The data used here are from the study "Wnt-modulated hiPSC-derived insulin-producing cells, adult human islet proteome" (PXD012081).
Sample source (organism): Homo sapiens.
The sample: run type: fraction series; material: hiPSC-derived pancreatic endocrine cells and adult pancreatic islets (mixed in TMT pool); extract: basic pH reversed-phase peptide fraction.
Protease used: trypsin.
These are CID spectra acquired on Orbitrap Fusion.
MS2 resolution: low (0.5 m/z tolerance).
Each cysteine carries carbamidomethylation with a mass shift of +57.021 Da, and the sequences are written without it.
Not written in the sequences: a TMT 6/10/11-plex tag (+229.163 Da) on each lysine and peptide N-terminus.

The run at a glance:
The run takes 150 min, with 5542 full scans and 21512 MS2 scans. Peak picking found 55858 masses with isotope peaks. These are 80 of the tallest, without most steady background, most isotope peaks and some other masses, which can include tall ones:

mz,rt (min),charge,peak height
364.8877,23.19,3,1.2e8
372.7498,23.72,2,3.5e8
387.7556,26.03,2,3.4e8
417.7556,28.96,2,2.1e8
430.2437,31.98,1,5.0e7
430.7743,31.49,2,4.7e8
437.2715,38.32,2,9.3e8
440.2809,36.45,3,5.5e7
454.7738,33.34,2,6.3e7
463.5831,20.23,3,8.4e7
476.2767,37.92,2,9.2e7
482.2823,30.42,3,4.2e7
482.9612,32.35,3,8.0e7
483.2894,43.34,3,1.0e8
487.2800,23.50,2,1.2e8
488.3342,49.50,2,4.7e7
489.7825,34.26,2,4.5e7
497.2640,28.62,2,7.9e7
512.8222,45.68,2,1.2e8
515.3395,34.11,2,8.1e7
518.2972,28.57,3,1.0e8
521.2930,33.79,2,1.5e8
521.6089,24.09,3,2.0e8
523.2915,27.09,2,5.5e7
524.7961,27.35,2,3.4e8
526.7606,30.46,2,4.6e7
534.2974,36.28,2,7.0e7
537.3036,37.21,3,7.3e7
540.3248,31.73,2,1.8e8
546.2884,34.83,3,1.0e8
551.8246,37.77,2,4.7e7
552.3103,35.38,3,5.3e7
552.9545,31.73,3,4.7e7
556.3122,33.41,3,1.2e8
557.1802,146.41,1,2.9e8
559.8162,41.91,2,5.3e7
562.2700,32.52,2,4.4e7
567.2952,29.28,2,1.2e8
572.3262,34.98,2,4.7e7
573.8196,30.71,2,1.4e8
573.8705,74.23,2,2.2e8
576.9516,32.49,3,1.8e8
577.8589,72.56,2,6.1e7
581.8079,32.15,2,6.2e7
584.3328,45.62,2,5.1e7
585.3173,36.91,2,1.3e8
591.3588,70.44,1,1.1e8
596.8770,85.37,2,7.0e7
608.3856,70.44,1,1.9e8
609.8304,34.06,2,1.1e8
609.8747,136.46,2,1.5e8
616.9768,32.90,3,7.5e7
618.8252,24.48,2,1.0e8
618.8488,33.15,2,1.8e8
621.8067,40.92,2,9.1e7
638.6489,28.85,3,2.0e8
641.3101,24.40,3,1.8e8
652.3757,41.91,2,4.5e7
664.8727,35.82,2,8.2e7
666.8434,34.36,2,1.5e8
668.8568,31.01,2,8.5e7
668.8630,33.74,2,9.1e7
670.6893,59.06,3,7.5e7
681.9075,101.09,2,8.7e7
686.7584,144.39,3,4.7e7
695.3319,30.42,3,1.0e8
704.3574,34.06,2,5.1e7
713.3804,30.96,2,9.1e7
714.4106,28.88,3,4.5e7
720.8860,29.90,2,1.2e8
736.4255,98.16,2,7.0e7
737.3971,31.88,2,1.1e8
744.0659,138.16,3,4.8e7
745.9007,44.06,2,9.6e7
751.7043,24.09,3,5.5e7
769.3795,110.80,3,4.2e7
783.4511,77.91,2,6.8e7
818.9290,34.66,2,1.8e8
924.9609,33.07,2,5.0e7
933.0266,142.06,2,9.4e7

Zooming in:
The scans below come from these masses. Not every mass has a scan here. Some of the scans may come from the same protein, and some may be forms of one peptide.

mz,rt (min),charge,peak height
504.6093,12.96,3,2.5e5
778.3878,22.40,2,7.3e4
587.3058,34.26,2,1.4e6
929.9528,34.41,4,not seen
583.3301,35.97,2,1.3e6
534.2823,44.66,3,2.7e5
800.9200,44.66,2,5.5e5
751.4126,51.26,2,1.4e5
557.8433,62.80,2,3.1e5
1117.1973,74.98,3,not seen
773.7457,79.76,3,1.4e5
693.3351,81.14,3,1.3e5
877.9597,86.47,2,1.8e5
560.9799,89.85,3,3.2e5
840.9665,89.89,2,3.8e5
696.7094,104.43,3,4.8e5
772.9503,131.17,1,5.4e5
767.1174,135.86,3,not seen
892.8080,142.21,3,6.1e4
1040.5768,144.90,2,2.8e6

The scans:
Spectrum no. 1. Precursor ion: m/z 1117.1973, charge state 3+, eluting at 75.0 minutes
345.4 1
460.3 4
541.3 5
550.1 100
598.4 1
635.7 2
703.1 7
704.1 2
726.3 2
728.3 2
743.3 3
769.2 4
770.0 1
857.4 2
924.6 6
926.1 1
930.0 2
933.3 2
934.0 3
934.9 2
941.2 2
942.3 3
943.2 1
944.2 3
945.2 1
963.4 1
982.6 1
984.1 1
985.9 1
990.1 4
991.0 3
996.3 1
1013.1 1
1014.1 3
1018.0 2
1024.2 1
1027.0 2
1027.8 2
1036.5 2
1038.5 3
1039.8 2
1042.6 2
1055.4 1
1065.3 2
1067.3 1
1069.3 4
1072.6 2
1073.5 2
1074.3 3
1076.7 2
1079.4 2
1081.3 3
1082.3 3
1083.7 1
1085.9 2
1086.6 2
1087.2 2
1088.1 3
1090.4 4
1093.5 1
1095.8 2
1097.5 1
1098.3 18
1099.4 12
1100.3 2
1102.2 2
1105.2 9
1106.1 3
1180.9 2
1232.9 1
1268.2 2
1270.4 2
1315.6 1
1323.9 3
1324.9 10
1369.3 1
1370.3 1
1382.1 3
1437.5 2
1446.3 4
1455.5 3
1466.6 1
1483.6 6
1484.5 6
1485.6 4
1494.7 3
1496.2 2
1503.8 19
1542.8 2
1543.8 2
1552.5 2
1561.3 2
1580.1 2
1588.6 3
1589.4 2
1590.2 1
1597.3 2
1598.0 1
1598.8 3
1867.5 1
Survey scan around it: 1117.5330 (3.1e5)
Assignments: 743.3 is y4; 944.2 is y6; 1098.3 is y8; 550.1 is y8++; 1270.4 is y10; 934.0 is y16++; 1323.9 is y22++; 703.1 is b4; 990.1 is b6; 1105.2 is b7; 1268.2 is b8; 1483.6 is b10; 704.1 is b4 iso1; 945.2 is y6 iso1; 1099.4 is y8 iso1; 1106.1 is b7 iso1; 1484.5 is b10 iso1
Interpretation: N(deam)DQDTWDYTNPNLSGQGDPGSNPNKR
Match probability: 90%
Lower-ranked matches: NDQ(deam)DTWDYTNPNLSGQGDPGSNPNKR (confidence 10%)
The fragments leave the site open.
Source protein: Heterogeneous nuclear ribonucleoprotein L (HNRNPL, P14866)

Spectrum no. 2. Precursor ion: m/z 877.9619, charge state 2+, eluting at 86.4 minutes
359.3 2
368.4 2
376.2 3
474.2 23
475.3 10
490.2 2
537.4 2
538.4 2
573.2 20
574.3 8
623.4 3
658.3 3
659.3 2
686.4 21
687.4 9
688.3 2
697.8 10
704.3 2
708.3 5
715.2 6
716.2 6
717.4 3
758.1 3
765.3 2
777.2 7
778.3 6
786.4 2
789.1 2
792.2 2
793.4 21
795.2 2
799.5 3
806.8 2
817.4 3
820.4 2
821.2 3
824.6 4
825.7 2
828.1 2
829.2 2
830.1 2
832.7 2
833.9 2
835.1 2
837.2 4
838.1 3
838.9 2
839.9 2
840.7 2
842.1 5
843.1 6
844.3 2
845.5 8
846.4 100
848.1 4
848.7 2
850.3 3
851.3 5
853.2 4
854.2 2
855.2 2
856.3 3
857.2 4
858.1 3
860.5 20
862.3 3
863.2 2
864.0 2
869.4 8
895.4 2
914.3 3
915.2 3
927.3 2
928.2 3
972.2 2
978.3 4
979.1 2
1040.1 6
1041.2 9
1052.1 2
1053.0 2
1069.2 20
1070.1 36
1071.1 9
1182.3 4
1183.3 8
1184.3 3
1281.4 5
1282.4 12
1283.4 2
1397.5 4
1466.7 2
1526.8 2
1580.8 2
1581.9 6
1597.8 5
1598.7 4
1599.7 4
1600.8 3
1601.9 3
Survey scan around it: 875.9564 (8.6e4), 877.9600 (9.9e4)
Assignments: 715.2 is y6; 1069.2 is y10; 359.3 is b1; 474.2 is b2; 573.2 is b3; 686.4 is b4; 1580.8 is b13; 658.3 is a4; 475.3 is b2 iso1; 574.3 is b3 iso1; 687.4 is b4 iso1
Interpretation: EDVIPSGIPQAEDR
Match probability: 99%
Source protein: Nesprin-1 (SYNE1, Q8NF91)

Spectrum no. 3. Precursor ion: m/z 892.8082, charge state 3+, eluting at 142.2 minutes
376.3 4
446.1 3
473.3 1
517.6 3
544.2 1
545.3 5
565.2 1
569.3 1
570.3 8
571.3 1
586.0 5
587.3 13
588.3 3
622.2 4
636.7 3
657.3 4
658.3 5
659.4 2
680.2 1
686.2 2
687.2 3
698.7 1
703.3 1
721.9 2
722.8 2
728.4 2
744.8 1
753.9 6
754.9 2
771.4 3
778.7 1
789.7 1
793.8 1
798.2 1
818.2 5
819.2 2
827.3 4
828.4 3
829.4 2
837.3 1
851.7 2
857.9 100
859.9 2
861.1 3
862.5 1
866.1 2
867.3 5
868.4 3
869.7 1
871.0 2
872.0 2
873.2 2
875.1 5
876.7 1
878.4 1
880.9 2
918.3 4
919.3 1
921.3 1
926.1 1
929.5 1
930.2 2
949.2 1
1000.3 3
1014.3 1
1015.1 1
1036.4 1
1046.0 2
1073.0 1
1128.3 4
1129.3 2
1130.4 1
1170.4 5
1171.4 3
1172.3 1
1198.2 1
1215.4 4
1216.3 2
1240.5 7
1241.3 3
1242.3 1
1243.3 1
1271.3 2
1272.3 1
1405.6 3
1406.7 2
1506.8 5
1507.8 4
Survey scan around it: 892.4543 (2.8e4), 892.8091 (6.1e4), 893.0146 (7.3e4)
Assignments: 376.3 is y1; 587.3 is y3; 658.3 is y4; 818.2 is y5; 1170.4 is y9; 657.3 is b5; 827.3 is b7; 1405.6 is b12; 1506.8 is b13; 753.9 is b13++; 588.3 is y3 iso1; 659.4 is y4 iso1; 819.2 is y5 iso1; 828.4 is b7 iso1; 1171.4 is y9 iso1; 1406.7 is b12 iso1; 1507.8 is b13 iso1
Interpretation: GASVLAVDENGYTPALACAPNK
Match probability: 99%
Source protein: Serine/threonine-protein phosphatase 6 regulatory ankyrin repeat subunit A (ANKRD28, O15084)

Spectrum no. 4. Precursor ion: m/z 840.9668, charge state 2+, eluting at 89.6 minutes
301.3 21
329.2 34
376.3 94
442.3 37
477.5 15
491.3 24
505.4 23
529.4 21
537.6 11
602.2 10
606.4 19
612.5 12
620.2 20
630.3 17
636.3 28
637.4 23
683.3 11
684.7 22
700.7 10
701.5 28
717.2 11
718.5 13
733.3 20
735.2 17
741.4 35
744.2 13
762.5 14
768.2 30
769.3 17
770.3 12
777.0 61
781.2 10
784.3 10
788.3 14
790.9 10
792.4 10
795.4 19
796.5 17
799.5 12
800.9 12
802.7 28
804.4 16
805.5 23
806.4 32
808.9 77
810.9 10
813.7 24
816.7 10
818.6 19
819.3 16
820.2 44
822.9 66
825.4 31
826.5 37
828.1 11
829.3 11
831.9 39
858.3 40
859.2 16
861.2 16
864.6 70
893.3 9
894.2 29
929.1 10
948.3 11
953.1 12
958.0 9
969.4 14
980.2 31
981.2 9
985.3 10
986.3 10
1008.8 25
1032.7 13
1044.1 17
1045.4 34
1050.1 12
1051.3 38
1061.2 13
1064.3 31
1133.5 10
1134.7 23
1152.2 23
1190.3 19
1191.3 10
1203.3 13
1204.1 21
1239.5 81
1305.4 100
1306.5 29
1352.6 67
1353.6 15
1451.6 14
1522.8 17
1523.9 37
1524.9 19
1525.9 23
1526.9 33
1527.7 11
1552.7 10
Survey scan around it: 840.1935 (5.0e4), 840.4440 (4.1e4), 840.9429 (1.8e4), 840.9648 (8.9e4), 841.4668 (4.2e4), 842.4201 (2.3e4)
Assignments: 376.3 is y1; 491.3 is y2; 620.2 is y3; 733.3 is y4; 820.2 is y5; 980.2 is y6; 1051.3 is y7; 1239.5 is y9; 1352.6 is y10; 329.2 is b1; 442.3 is b2; 529.4 is b3; 630.3 is b4; 701.5 is b5; 861.2 is b6; 948.3 is b7; 1190.3 is b9; 1305.4 is b10; 683.3 is b5-H2O; 301.3 is a1; 602.2 is a4 or y3-H2O; 831.9 is p-H2O++; 981.2 is y6 iso1; 1191.3 is b9 iso1; 1306.5 is b10 iso1; 1353.6 is y10 iso1
Interpretation: VISTACSLEDK
Match probability: 99%
Source protein: Quinone oxidoreductase-like protein 1 (CRYZL1, O95825)

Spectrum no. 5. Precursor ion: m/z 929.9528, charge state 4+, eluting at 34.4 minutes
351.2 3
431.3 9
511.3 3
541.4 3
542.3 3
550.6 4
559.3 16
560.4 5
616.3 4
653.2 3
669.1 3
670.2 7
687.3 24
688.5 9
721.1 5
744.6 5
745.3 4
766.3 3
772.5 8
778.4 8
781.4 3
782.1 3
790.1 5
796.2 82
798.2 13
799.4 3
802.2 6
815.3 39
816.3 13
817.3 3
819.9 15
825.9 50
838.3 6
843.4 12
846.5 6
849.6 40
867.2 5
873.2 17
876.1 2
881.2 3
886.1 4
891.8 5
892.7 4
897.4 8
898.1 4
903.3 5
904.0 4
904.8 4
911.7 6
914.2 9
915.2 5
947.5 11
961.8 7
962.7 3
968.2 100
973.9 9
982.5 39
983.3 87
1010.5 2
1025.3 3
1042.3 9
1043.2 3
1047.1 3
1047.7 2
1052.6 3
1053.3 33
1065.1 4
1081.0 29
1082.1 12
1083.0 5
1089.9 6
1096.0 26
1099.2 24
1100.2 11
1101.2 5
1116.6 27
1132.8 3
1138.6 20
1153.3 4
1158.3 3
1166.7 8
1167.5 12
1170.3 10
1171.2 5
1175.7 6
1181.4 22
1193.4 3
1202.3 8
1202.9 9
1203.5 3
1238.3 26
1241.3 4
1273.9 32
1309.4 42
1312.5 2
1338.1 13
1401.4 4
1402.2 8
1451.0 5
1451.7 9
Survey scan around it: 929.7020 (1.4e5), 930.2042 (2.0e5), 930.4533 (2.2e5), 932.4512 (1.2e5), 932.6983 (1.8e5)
Assignments: 431.3 is y3; 559.3 is y4; 687.3 is y5; 815.3 is y6; 1042.3 is y8; 1312.5 is y12; 616.3 is b6; 904.0 is b19++; 947.5 is b20++; 983.3 is b21++; 1081.0 is b23++; 1116.6 is b24++; 1167.5 is b25++; 1202.9 is b26++; 1238.3 is b27++; 1273.9 is b28++; 1309.4 is b29++; 1338.1 is b30++; 798.2 is y6-NH3; 897.4 is y7-NH3; 511.3 is b5-H2O; 973.9 is b21-H2O++; 560.4 is y4 iso1; 799.4 is y6-NH3 iso1; 816.3 is y6 iso1; 1043.2 is y8 iso1
Interpretation: GGAGGSPGSSSGSGSSREDSAPVATAAAAGQVQQQQQR via the M+1 peak
Match probability: 99%
Source protein: Protein phosphatase 1 regulatory subunit 14C (PPP1R14C, Q8TAE6)

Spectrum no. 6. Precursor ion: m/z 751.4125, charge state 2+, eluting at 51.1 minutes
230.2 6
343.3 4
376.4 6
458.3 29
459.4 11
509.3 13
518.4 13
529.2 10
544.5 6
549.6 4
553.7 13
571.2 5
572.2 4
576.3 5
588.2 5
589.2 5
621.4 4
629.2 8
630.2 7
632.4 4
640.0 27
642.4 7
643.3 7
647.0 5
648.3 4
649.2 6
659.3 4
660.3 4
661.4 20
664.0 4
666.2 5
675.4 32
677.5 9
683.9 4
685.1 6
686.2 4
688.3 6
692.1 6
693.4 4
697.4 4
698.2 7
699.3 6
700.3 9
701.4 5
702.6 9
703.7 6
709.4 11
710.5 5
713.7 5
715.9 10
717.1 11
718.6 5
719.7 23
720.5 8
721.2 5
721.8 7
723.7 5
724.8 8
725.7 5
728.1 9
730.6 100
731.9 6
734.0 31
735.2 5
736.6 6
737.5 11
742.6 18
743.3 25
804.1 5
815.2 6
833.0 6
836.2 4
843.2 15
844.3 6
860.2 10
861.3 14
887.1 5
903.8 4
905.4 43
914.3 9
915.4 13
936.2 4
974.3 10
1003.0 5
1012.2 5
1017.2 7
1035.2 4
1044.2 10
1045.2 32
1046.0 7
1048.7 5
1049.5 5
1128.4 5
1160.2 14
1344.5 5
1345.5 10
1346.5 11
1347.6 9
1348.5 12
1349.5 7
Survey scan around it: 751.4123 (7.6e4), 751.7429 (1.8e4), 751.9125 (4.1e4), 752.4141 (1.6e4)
Assignments: 588.2 is y5; 659.3 is y6; 860.2 is y9; 1044.2 is y11; 458.3 is b2; 529.2 is b3; 843.2 is b7; 914.3 is b8; 698.2 is y7-H2O; 459.4 is b2 iso1; 844.3 is b7 iso1
Interpretation: IDALGSGAPTSQR
Match probability: 90%
Source protein: CUE domain-containing protein 1 (CUEDC1, Q9NWM3)

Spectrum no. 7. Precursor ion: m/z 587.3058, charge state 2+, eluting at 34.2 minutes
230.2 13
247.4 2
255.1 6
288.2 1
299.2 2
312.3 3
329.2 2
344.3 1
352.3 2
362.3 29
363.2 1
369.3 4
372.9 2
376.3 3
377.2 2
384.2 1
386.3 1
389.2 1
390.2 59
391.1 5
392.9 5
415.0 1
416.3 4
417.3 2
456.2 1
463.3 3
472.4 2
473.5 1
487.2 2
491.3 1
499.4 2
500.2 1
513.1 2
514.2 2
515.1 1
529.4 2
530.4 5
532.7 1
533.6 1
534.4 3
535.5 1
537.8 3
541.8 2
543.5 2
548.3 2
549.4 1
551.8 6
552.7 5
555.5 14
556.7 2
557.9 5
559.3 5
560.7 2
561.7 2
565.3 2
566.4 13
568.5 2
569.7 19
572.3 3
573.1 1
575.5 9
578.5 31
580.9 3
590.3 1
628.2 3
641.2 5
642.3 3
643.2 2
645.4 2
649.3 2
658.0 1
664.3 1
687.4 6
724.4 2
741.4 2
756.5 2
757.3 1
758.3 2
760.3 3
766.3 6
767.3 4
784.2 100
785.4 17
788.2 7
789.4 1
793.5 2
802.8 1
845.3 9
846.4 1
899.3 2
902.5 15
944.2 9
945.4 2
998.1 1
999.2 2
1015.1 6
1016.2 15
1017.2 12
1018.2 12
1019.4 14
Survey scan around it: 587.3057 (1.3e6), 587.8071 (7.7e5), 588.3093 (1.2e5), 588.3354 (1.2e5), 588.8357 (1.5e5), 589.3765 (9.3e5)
Assignments: 329.2 is y3; 687.4 is y7; 784.2 is y8; 390.2 is b1; 487.2 is b2; 641.2 is b4; 788.2 is b5; 845.3 is b6; 902.5 is b7; 255.1 is y2-NH3; 566.4 is b3-H2O; 362.3 is a1; 578.5 is p-H2O++; 391.1 is b1 iso1; 785.4 is y8 iso1; 789.4 is b5 iso1; 846.4 is b6 iso1
Interpretation: CPPGFGGPR
Match probability: 99%
Source protein: Protein crumbs homolog 2 (CRB2, Q5IJ48)

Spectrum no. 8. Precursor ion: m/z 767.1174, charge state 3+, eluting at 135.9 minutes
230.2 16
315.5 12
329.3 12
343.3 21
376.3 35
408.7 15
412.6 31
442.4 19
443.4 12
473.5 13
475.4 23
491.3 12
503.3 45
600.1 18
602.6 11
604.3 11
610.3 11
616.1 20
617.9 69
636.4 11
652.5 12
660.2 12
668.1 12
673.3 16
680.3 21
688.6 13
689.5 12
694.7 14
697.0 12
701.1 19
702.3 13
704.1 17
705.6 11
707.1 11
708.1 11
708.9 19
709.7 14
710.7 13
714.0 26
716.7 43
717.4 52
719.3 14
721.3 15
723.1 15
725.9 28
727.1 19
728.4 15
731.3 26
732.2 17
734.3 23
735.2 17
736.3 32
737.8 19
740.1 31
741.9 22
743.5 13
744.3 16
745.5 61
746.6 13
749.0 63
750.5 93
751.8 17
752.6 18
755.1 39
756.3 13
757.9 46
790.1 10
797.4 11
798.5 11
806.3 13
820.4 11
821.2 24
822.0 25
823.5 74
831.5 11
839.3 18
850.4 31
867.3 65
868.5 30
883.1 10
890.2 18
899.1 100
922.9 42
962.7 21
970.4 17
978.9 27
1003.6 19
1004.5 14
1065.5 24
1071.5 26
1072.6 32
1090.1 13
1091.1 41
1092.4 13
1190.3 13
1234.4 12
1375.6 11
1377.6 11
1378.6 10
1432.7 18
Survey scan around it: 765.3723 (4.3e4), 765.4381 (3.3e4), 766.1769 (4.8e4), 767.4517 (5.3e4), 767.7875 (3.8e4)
Assignments: 376.3 is y1; 823.5 is y5; 617.9 is y10++; 1432.7 is y12; 717.4 is y12++; 850.4 is y15++; 899.1 is y16++; 978.9 is y17++; 343.3 is b1; 503.3 is b2; 867.3 is b6; 1065.5 is b8; 610.3 is b10++; 962.7 is b17++; 736.3 is b5-H2O; 412.6 is y10+++ or y5++
Interpretation: LCPPGIPTPGSGLPPPRK
Match probability: 99%
Source protein: Multifunctional protein CAD (CAD, P27708)

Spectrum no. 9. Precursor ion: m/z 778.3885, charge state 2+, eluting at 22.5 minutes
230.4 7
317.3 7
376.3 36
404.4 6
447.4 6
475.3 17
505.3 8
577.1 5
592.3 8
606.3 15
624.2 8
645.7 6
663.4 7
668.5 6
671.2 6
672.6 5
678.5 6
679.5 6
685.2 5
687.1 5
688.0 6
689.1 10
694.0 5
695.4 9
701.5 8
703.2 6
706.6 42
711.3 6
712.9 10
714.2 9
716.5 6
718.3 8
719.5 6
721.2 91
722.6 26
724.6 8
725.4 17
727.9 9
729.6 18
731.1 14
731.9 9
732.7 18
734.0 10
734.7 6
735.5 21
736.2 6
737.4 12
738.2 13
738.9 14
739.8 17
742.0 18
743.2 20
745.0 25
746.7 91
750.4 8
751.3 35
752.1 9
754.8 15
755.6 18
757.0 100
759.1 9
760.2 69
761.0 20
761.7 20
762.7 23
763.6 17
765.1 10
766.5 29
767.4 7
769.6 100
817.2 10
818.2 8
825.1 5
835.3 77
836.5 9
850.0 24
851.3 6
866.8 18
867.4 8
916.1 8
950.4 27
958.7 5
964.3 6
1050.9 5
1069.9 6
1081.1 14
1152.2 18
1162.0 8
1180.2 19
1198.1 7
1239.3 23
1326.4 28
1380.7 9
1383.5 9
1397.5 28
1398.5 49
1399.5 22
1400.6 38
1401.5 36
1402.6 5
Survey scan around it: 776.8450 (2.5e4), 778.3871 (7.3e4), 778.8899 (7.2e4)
Assignments: 376.3 is y1; 505.3 is y2; 592.3 is y3; 706.6 is y4; 835.3 is y5; 950.4 is y6; 1239.3 is y9; 317.3 is b1; 475.3 is b3; 606.3 is b4; 721.2 is b5; 964.3 is b7; 703.2 is b5-H2O; 447.4 is a3; 769.6 is p-H2O++; 836.5 is y5 iso1
Interpretation: SSAMDENSEK
Match probability: 99%
Source protein: Proteinase-activated receptor 2 (F2RL1, P55085)

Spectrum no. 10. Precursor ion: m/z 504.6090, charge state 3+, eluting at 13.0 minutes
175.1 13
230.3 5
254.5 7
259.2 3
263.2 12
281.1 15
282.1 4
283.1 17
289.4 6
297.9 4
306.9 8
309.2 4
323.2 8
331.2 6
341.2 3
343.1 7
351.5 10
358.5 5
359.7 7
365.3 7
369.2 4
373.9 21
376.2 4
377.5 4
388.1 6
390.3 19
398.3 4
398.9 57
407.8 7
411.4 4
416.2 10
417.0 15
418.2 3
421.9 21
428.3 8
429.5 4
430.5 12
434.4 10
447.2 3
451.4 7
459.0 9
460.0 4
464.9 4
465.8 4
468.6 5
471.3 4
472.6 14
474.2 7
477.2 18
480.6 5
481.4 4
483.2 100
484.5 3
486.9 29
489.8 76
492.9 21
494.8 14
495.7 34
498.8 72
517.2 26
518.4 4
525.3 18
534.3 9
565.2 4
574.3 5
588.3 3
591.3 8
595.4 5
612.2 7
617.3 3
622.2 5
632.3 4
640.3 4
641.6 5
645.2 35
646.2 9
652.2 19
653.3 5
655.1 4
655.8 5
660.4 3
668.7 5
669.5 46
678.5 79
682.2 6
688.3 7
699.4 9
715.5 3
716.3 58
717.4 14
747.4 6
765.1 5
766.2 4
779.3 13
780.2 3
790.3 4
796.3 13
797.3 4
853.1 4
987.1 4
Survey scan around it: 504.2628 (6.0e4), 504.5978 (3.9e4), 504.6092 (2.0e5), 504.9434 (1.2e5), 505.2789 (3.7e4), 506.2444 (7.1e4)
Assignments: 175.1 is y1; 428.3 is y3; 525.3 is y4; 263.2 is y4++; 612.2 is y5; 699.4 is y6; 398.9 is y7++; 434.4 is y8++; 388.1 is b2; 517.2 is b3; 645.2 is b4; 716.3 is b5; 669.5 is b11++; 591.3 is y11++ or b10++; 796.3 is y7 or b6-NH3; 646.2 is b4 iso1; 717.4 is b5 iso1
Interpretation: TGEQAPSSPPRR
Match probability: 99%
Source protein: Receptor-type tyrosine-protein phosphatase F (PTPRF, P10586)

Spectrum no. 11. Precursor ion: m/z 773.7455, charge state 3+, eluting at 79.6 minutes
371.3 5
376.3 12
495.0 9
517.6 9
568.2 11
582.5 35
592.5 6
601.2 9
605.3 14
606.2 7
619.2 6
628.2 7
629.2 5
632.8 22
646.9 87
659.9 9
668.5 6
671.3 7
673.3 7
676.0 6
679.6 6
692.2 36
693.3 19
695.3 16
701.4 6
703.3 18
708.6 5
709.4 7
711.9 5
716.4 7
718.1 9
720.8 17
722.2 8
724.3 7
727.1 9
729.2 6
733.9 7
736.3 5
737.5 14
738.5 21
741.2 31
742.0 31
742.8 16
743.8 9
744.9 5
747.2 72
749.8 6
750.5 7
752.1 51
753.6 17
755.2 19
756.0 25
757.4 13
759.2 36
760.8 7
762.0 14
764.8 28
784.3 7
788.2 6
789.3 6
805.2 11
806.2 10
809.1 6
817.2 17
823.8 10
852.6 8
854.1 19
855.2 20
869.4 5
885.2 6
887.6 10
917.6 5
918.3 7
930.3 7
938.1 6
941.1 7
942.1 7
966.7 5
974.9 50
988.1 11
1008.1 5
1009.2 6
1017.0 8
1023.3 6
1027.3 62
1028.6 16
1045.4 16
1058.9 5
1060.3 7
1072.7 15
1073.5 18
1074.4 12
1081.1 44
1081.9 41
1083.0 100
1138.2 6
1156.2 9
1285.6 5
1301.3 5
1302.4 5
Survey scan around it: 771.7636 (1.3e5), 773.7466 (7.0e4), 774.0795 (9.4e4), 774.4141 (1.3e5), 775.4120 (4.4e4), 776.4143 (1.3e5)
Assignments: 371.3 is y3; 673.3 is y6; 817.2 is y8; 1027.3 is y10; 1285.6 is y12; 887.6 is y14++; 938.1 is y15++; 1017.0 is y17++; 582.5 is b7++; 646.9 is b8++; 695.3 is b9++; 752.1 is b10++; 823.8 is b12++; 852.6 is b13++; 974.9 is b15++; 1073.5 is b17++
Interpretation: GGTTMKEEPLGSGMNPVR
Match probability: 99%
Source protein: Transcription factor COE3 (EBF3, Q9H4W6)

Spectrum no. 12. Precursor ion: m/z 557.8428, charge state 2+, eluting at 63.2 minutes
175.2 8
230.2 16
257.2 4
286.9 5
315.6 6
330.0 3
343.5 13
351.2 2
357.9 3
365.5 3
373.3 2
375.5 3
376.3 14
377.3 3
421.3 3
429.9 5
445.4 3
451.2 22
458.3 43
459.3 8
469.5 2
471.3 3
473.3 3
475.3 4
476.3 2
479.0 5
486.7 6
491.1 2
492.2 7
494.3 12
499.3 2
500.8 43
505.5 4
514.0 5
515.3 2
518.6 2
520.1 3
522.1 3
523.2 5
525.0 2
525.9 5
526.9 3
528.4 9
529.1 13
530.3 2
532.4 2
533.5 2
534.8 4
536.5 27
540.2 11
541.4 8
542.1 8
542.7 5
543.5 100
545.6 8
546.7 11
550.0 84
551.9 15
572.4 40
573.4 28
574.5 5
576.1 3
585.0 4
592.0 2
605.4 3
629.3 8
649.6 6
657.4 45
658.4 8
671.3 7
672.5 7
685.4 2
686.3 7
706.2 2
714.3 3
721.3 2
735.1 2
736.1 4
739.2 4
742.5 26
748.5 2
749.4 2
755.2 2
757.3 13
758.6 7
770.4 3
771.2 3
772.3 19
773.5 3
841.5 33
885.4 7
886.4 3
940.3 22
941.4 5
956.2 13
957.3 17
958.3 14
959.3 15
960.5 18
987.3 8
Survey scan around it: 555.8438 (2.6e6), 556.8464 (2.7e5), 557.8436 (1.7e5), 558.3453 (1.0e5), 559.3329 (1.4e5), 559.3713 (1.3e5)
Assignments: 175.2 is y1; 458.3 is y4; 572.4 is y5; 685.4 is y6; 772.3 is y7; 543.5 is b3; 657.4 is b4; 841.5 is b6; 257.2 is y2-NH3; 515.3 is a3; 343.5 is y6++ or b1; 459.3 is y4 iso1; 658.4 is b4 iso1; 773.5 is y7 iso1
Interpretation: ISLNPSVR
Match probability: 85%
Lower-ranked matches: IDGNLVVR (confidence 10%)
The fragments do not clearly separate these candidates.
Source protein: Syntaxin-binding protein 4 (STXBP4, Q6ZWJ1)

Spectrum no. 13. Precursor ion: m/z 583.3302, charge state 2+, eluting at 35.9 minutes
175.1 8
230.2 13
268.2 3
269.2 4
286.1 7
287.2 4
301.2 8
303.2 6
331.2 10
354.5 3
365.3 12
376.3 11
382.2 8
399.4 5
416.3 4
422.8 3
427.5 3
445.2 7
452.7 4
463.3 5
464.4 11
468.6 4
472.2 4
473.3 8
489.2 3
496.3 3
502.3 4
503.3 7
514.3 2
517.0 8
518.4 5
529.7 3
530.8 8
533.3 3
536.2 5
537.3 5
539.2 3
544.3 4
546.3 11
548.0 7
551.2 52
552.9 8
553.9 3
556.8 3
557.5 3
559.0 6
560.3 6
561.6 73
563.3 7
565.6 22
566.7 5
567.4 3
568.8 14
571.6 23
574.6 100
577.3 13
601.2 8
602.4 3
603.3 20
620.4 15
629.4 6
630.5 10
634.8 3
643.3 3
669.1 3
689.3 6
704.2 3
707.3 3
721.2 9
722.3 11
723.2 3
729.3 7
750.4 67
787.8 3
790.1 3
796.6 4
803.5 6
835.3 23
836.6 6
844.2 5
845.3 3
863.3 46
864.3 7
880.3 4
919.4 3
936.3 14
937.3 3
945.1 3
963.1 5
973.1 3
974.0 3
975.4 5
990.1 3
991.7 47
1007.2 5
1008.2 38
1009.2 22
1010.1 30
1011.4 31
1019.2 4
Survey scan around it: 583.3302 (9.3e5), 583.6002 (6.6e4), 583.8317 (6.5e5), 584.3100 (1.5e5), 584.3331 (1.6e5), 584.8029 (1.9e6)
Assignments: 175.1 is y1; 416.3 is y3; 563.3 is y4; 620.4 is y5; 721.2 is y6; 835.3 is y7; 331.2 is b1; 445.2 is b2; 546.3 is b3; 603.3 is b4; 750.4 is b5; 863.3 is b6; 991.7 is b7; 518.4 is a3; 574.6 is p-H2O++; 864.3 is b6 iso1
Interpretation: TNTGFLQR
Match probability: 99%
Source protein: Intelectin-2 (ITLN2, Q8WWU7)

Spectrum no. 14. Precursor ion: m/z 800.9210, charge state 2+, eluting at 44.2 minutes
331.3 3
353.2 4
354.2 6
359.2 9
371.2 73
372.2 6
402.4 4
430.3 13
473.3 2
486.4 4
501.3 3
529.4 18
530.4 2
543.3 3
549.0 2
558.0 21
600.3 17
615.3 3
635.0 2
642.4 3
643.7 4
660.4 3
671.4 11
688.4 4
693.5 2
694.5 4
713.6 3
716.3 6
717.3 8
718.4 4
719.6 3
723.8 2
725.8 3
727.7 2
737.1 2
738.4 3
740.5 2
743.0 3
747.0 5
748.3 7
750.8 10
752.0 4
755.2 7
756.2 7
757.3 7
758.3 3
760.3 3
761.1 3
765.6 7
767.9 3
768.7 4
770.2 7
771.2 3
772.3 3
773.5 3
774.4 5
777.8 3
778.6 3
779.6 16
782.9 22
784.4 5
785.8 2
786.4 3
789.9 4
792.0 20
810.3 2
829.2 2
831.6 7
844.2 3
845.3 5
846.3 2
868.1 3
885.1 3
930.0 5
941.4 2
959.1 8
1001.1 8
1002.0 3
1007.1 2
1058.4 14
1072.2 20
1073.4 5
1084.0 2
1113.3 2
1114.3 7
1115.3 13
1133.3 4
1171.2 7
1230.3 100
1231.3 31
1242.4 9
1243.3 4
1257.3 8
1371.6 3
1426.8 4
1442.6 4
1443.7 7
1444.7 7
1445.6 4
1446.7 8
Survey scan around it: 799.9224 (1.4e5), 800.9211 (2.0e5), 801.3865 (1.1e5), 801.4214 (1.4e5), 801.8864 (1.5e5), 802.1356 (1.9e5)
Assignments: 371.2 is y3; 543.3 is y5; 770.2 is y7; 1001.1 is y9; 1072.2 is y10; 1242.4 is y12; 359.2 is b1; 430.3 is b2; 529.4 is b3; 600.3 is b4; 671.4 is b5; 1058.4 is b8; 1115.3 is b9; 1230.3 is b10; 941.4 is b7-H2O; 792.0 is p-H2O++; 372.2 is y3 iso1; 530.4 is b3 iso1; 771.2 is y7 iso1; 1002.0 is y9 iso1; 1231.3 is b10 iso1; 1243.3 is y12 iso1
Interpretation: EAVAACQVGDPVR
Match probability: 99%
Source protein: Trafficking protein particle complex subunit 9 (TRAPPC9, Q96Q05)

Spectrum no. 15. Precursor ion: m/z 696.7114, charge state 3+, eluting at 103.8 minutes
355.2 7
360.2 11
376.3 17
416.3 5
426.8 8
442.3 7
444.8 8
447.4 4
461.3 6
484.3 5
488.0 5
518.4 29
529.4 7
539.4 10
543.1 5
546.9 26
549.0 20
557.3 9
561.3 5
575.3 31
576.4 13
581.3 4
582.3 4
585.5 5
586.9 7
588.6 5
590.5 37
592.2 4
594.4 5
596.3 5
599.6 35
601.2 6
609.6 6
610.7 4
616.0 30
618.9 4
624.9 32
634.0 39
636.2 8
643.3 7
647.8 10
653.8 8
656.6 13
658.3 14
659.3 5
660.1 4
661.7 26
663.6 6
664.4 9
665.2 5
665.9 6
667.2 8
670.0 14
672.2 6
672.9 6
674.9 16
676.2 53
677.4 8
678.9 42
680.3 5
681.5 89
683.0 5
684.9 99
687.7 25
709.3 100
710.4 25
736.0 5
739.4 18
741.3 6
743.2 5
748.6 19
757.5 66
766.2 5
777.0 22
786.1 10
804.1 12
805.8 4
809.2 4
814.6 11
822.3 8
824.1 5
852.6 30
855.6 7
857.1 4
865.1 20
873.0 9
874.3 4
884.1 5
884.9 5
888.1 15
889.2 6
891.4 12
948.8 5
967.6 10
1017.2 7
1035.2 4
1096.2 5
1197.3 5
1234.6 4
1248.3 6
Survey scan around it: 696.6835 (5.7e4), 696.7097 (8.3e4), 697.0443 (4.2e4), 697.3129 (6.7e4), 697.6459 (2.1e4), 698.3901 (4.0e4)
Assignments: 360.2 is y3; 461.3 is y4; 518.4 is y5; 575.3 is y6; 676.2 is y7; 891.4 is y9; 561.3 is y11++; 618.9 is y12++; 824.1 is y16++; 442.3 is b2; 529.4 is b3; 739.4 is b5; 852.6 is b6; 967.6 is b7; 549.0 is b8++; 599.6 is b9++; 757.5 is b12++; 786.1 is b13++; 814.6 is b14++; 865.1 is b15++; 557.3 is y6-H2O; 658.3 is y7-H2O; 590.5 is b9-H2O++; 634.0 is b10-H2O++; 748.6 is b12-H2O++; 777.0 is b13-H2O++; 576.4 is y6 iso1; 677.4 is y7 iso1
Interpretation: IVSPLIDETSQTGGTGQR
Match probability: 99%
Source protein: Dual specificity calcium/calmodulin-dependent 3',5'-cyclic nucleotide phosphodiesterase 1C (PDE1C, Q14123)

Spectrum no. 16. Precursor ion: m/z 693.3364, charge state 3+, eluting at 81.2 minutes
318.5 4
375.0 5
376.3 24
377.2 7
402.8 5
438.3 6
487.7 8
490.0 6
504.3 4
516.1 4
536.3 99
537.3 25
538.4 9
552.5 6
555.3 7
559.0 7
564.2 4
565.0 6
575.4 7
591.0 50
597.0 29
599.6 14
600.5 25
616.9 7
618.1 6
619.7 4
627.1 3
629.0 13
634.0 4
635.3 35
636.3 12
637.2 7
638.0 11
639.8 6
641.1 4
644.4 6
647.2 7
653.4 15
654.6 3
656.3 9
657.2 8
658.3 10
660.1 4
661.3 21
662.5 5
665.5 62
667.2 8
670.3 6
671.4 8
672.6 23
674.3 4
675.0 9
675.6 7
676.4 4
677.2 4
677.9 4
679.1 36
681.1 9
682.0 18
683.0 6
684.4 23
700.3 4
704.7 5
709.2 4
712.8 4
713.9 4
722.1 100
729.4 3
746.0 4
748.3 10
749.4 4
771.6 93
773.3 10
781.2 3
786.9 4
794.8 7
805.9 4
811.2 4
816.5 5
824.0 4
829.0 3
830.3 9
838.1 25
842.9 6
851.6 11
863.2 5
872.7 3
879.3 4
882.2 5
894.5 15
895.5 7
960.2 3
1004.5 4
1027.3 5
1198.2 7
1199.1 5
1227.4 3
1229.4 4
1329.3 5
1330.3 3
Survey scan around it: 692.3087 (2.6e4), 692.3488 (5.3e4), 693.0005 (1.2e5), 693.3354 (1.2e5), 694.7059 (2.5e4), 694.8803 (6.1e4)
Assignments: 376.3 is y1; 771.6 is y10++; 851.6 is y11++; 722.1 is b9++; 656.3 is b8-H2O++; 665.5 is b8++ or b3
Interpretation: FCQECNNM(ox)LYPK
Match probability: 90%
Source protein: DNA-directed RNA polymerase II subunit RPB9 (POLR2I, P36954)

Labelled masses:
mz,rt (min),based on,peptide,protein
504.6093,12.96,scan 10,TGEQAPSSPPRR,PTPRF
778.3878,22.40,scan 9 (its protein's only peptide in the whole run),SSAMDENSEK,F2RL1 (rests on one peptide)
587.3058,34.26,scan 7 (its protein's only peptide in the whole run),CPPGFGGPR,CRB2 (rests on one peptide)
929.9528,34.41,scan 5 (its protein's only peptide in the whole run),GGAGGSPGSSSGSGSSREDSAPVATAAAAGQVQQQQQR via the M+1 peak,PPP1R14C (rests on one peptide)
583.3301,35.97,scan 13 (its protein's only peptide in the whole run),TNTGFLQR,ITLN2 (rests on one peptide)
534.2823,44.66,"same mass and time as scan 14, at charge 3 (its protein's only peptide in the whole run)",EAVAACQVGDPVR,TRAPPC9 (rests on one peptide)
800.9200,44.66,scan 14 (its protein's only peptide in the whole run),EAVAACQVGDPVR,TRAPPC9 (rests on one peptide)
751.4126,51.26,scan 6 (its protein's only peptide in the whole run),IDALGSGAPTSQR,CUEDC1 (rests on one peptide)
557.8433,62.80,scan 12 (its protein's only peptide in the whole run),ISLNPSVR,STXBP4 (rests on one peptide)
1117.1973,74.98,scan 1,N(deam)DQDTWDYTNPNLSGQGDPGSNPNKR (site uncertain),HNRNPL
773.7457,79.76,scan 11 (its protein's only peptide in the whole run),GGTTMKEEPLGSGMNPVR,EBF3 (rests on one peptide)
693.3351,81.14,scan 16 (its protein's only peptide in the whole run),FCQECNNM(ox)LYPK,POLR2I (rests on one peptide)
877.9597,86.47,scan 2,EDVIPSGIPQAEDR,SYNE1
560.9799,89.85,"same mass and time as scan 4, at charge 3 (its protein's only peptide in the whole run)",VISTACSLEDK,CRYZL1 (rests on one peptide)
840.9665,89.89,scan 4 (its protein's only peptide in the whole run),VISTACSLEDK,CRYZL1 (rests on one peptide)
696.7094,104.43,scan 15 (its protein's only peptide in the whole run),IVSPLIDETSQTGGTGQR,PDE1C (rests on one peptide)
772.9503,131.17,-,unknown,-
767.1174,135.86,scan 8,LCPPGIPTPGSGLPPPRK,CAD
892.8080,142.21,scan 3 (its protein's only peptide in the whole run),GASVLAVDENGYTPALACAPNK,ANKRD28 (rests on one peptide)
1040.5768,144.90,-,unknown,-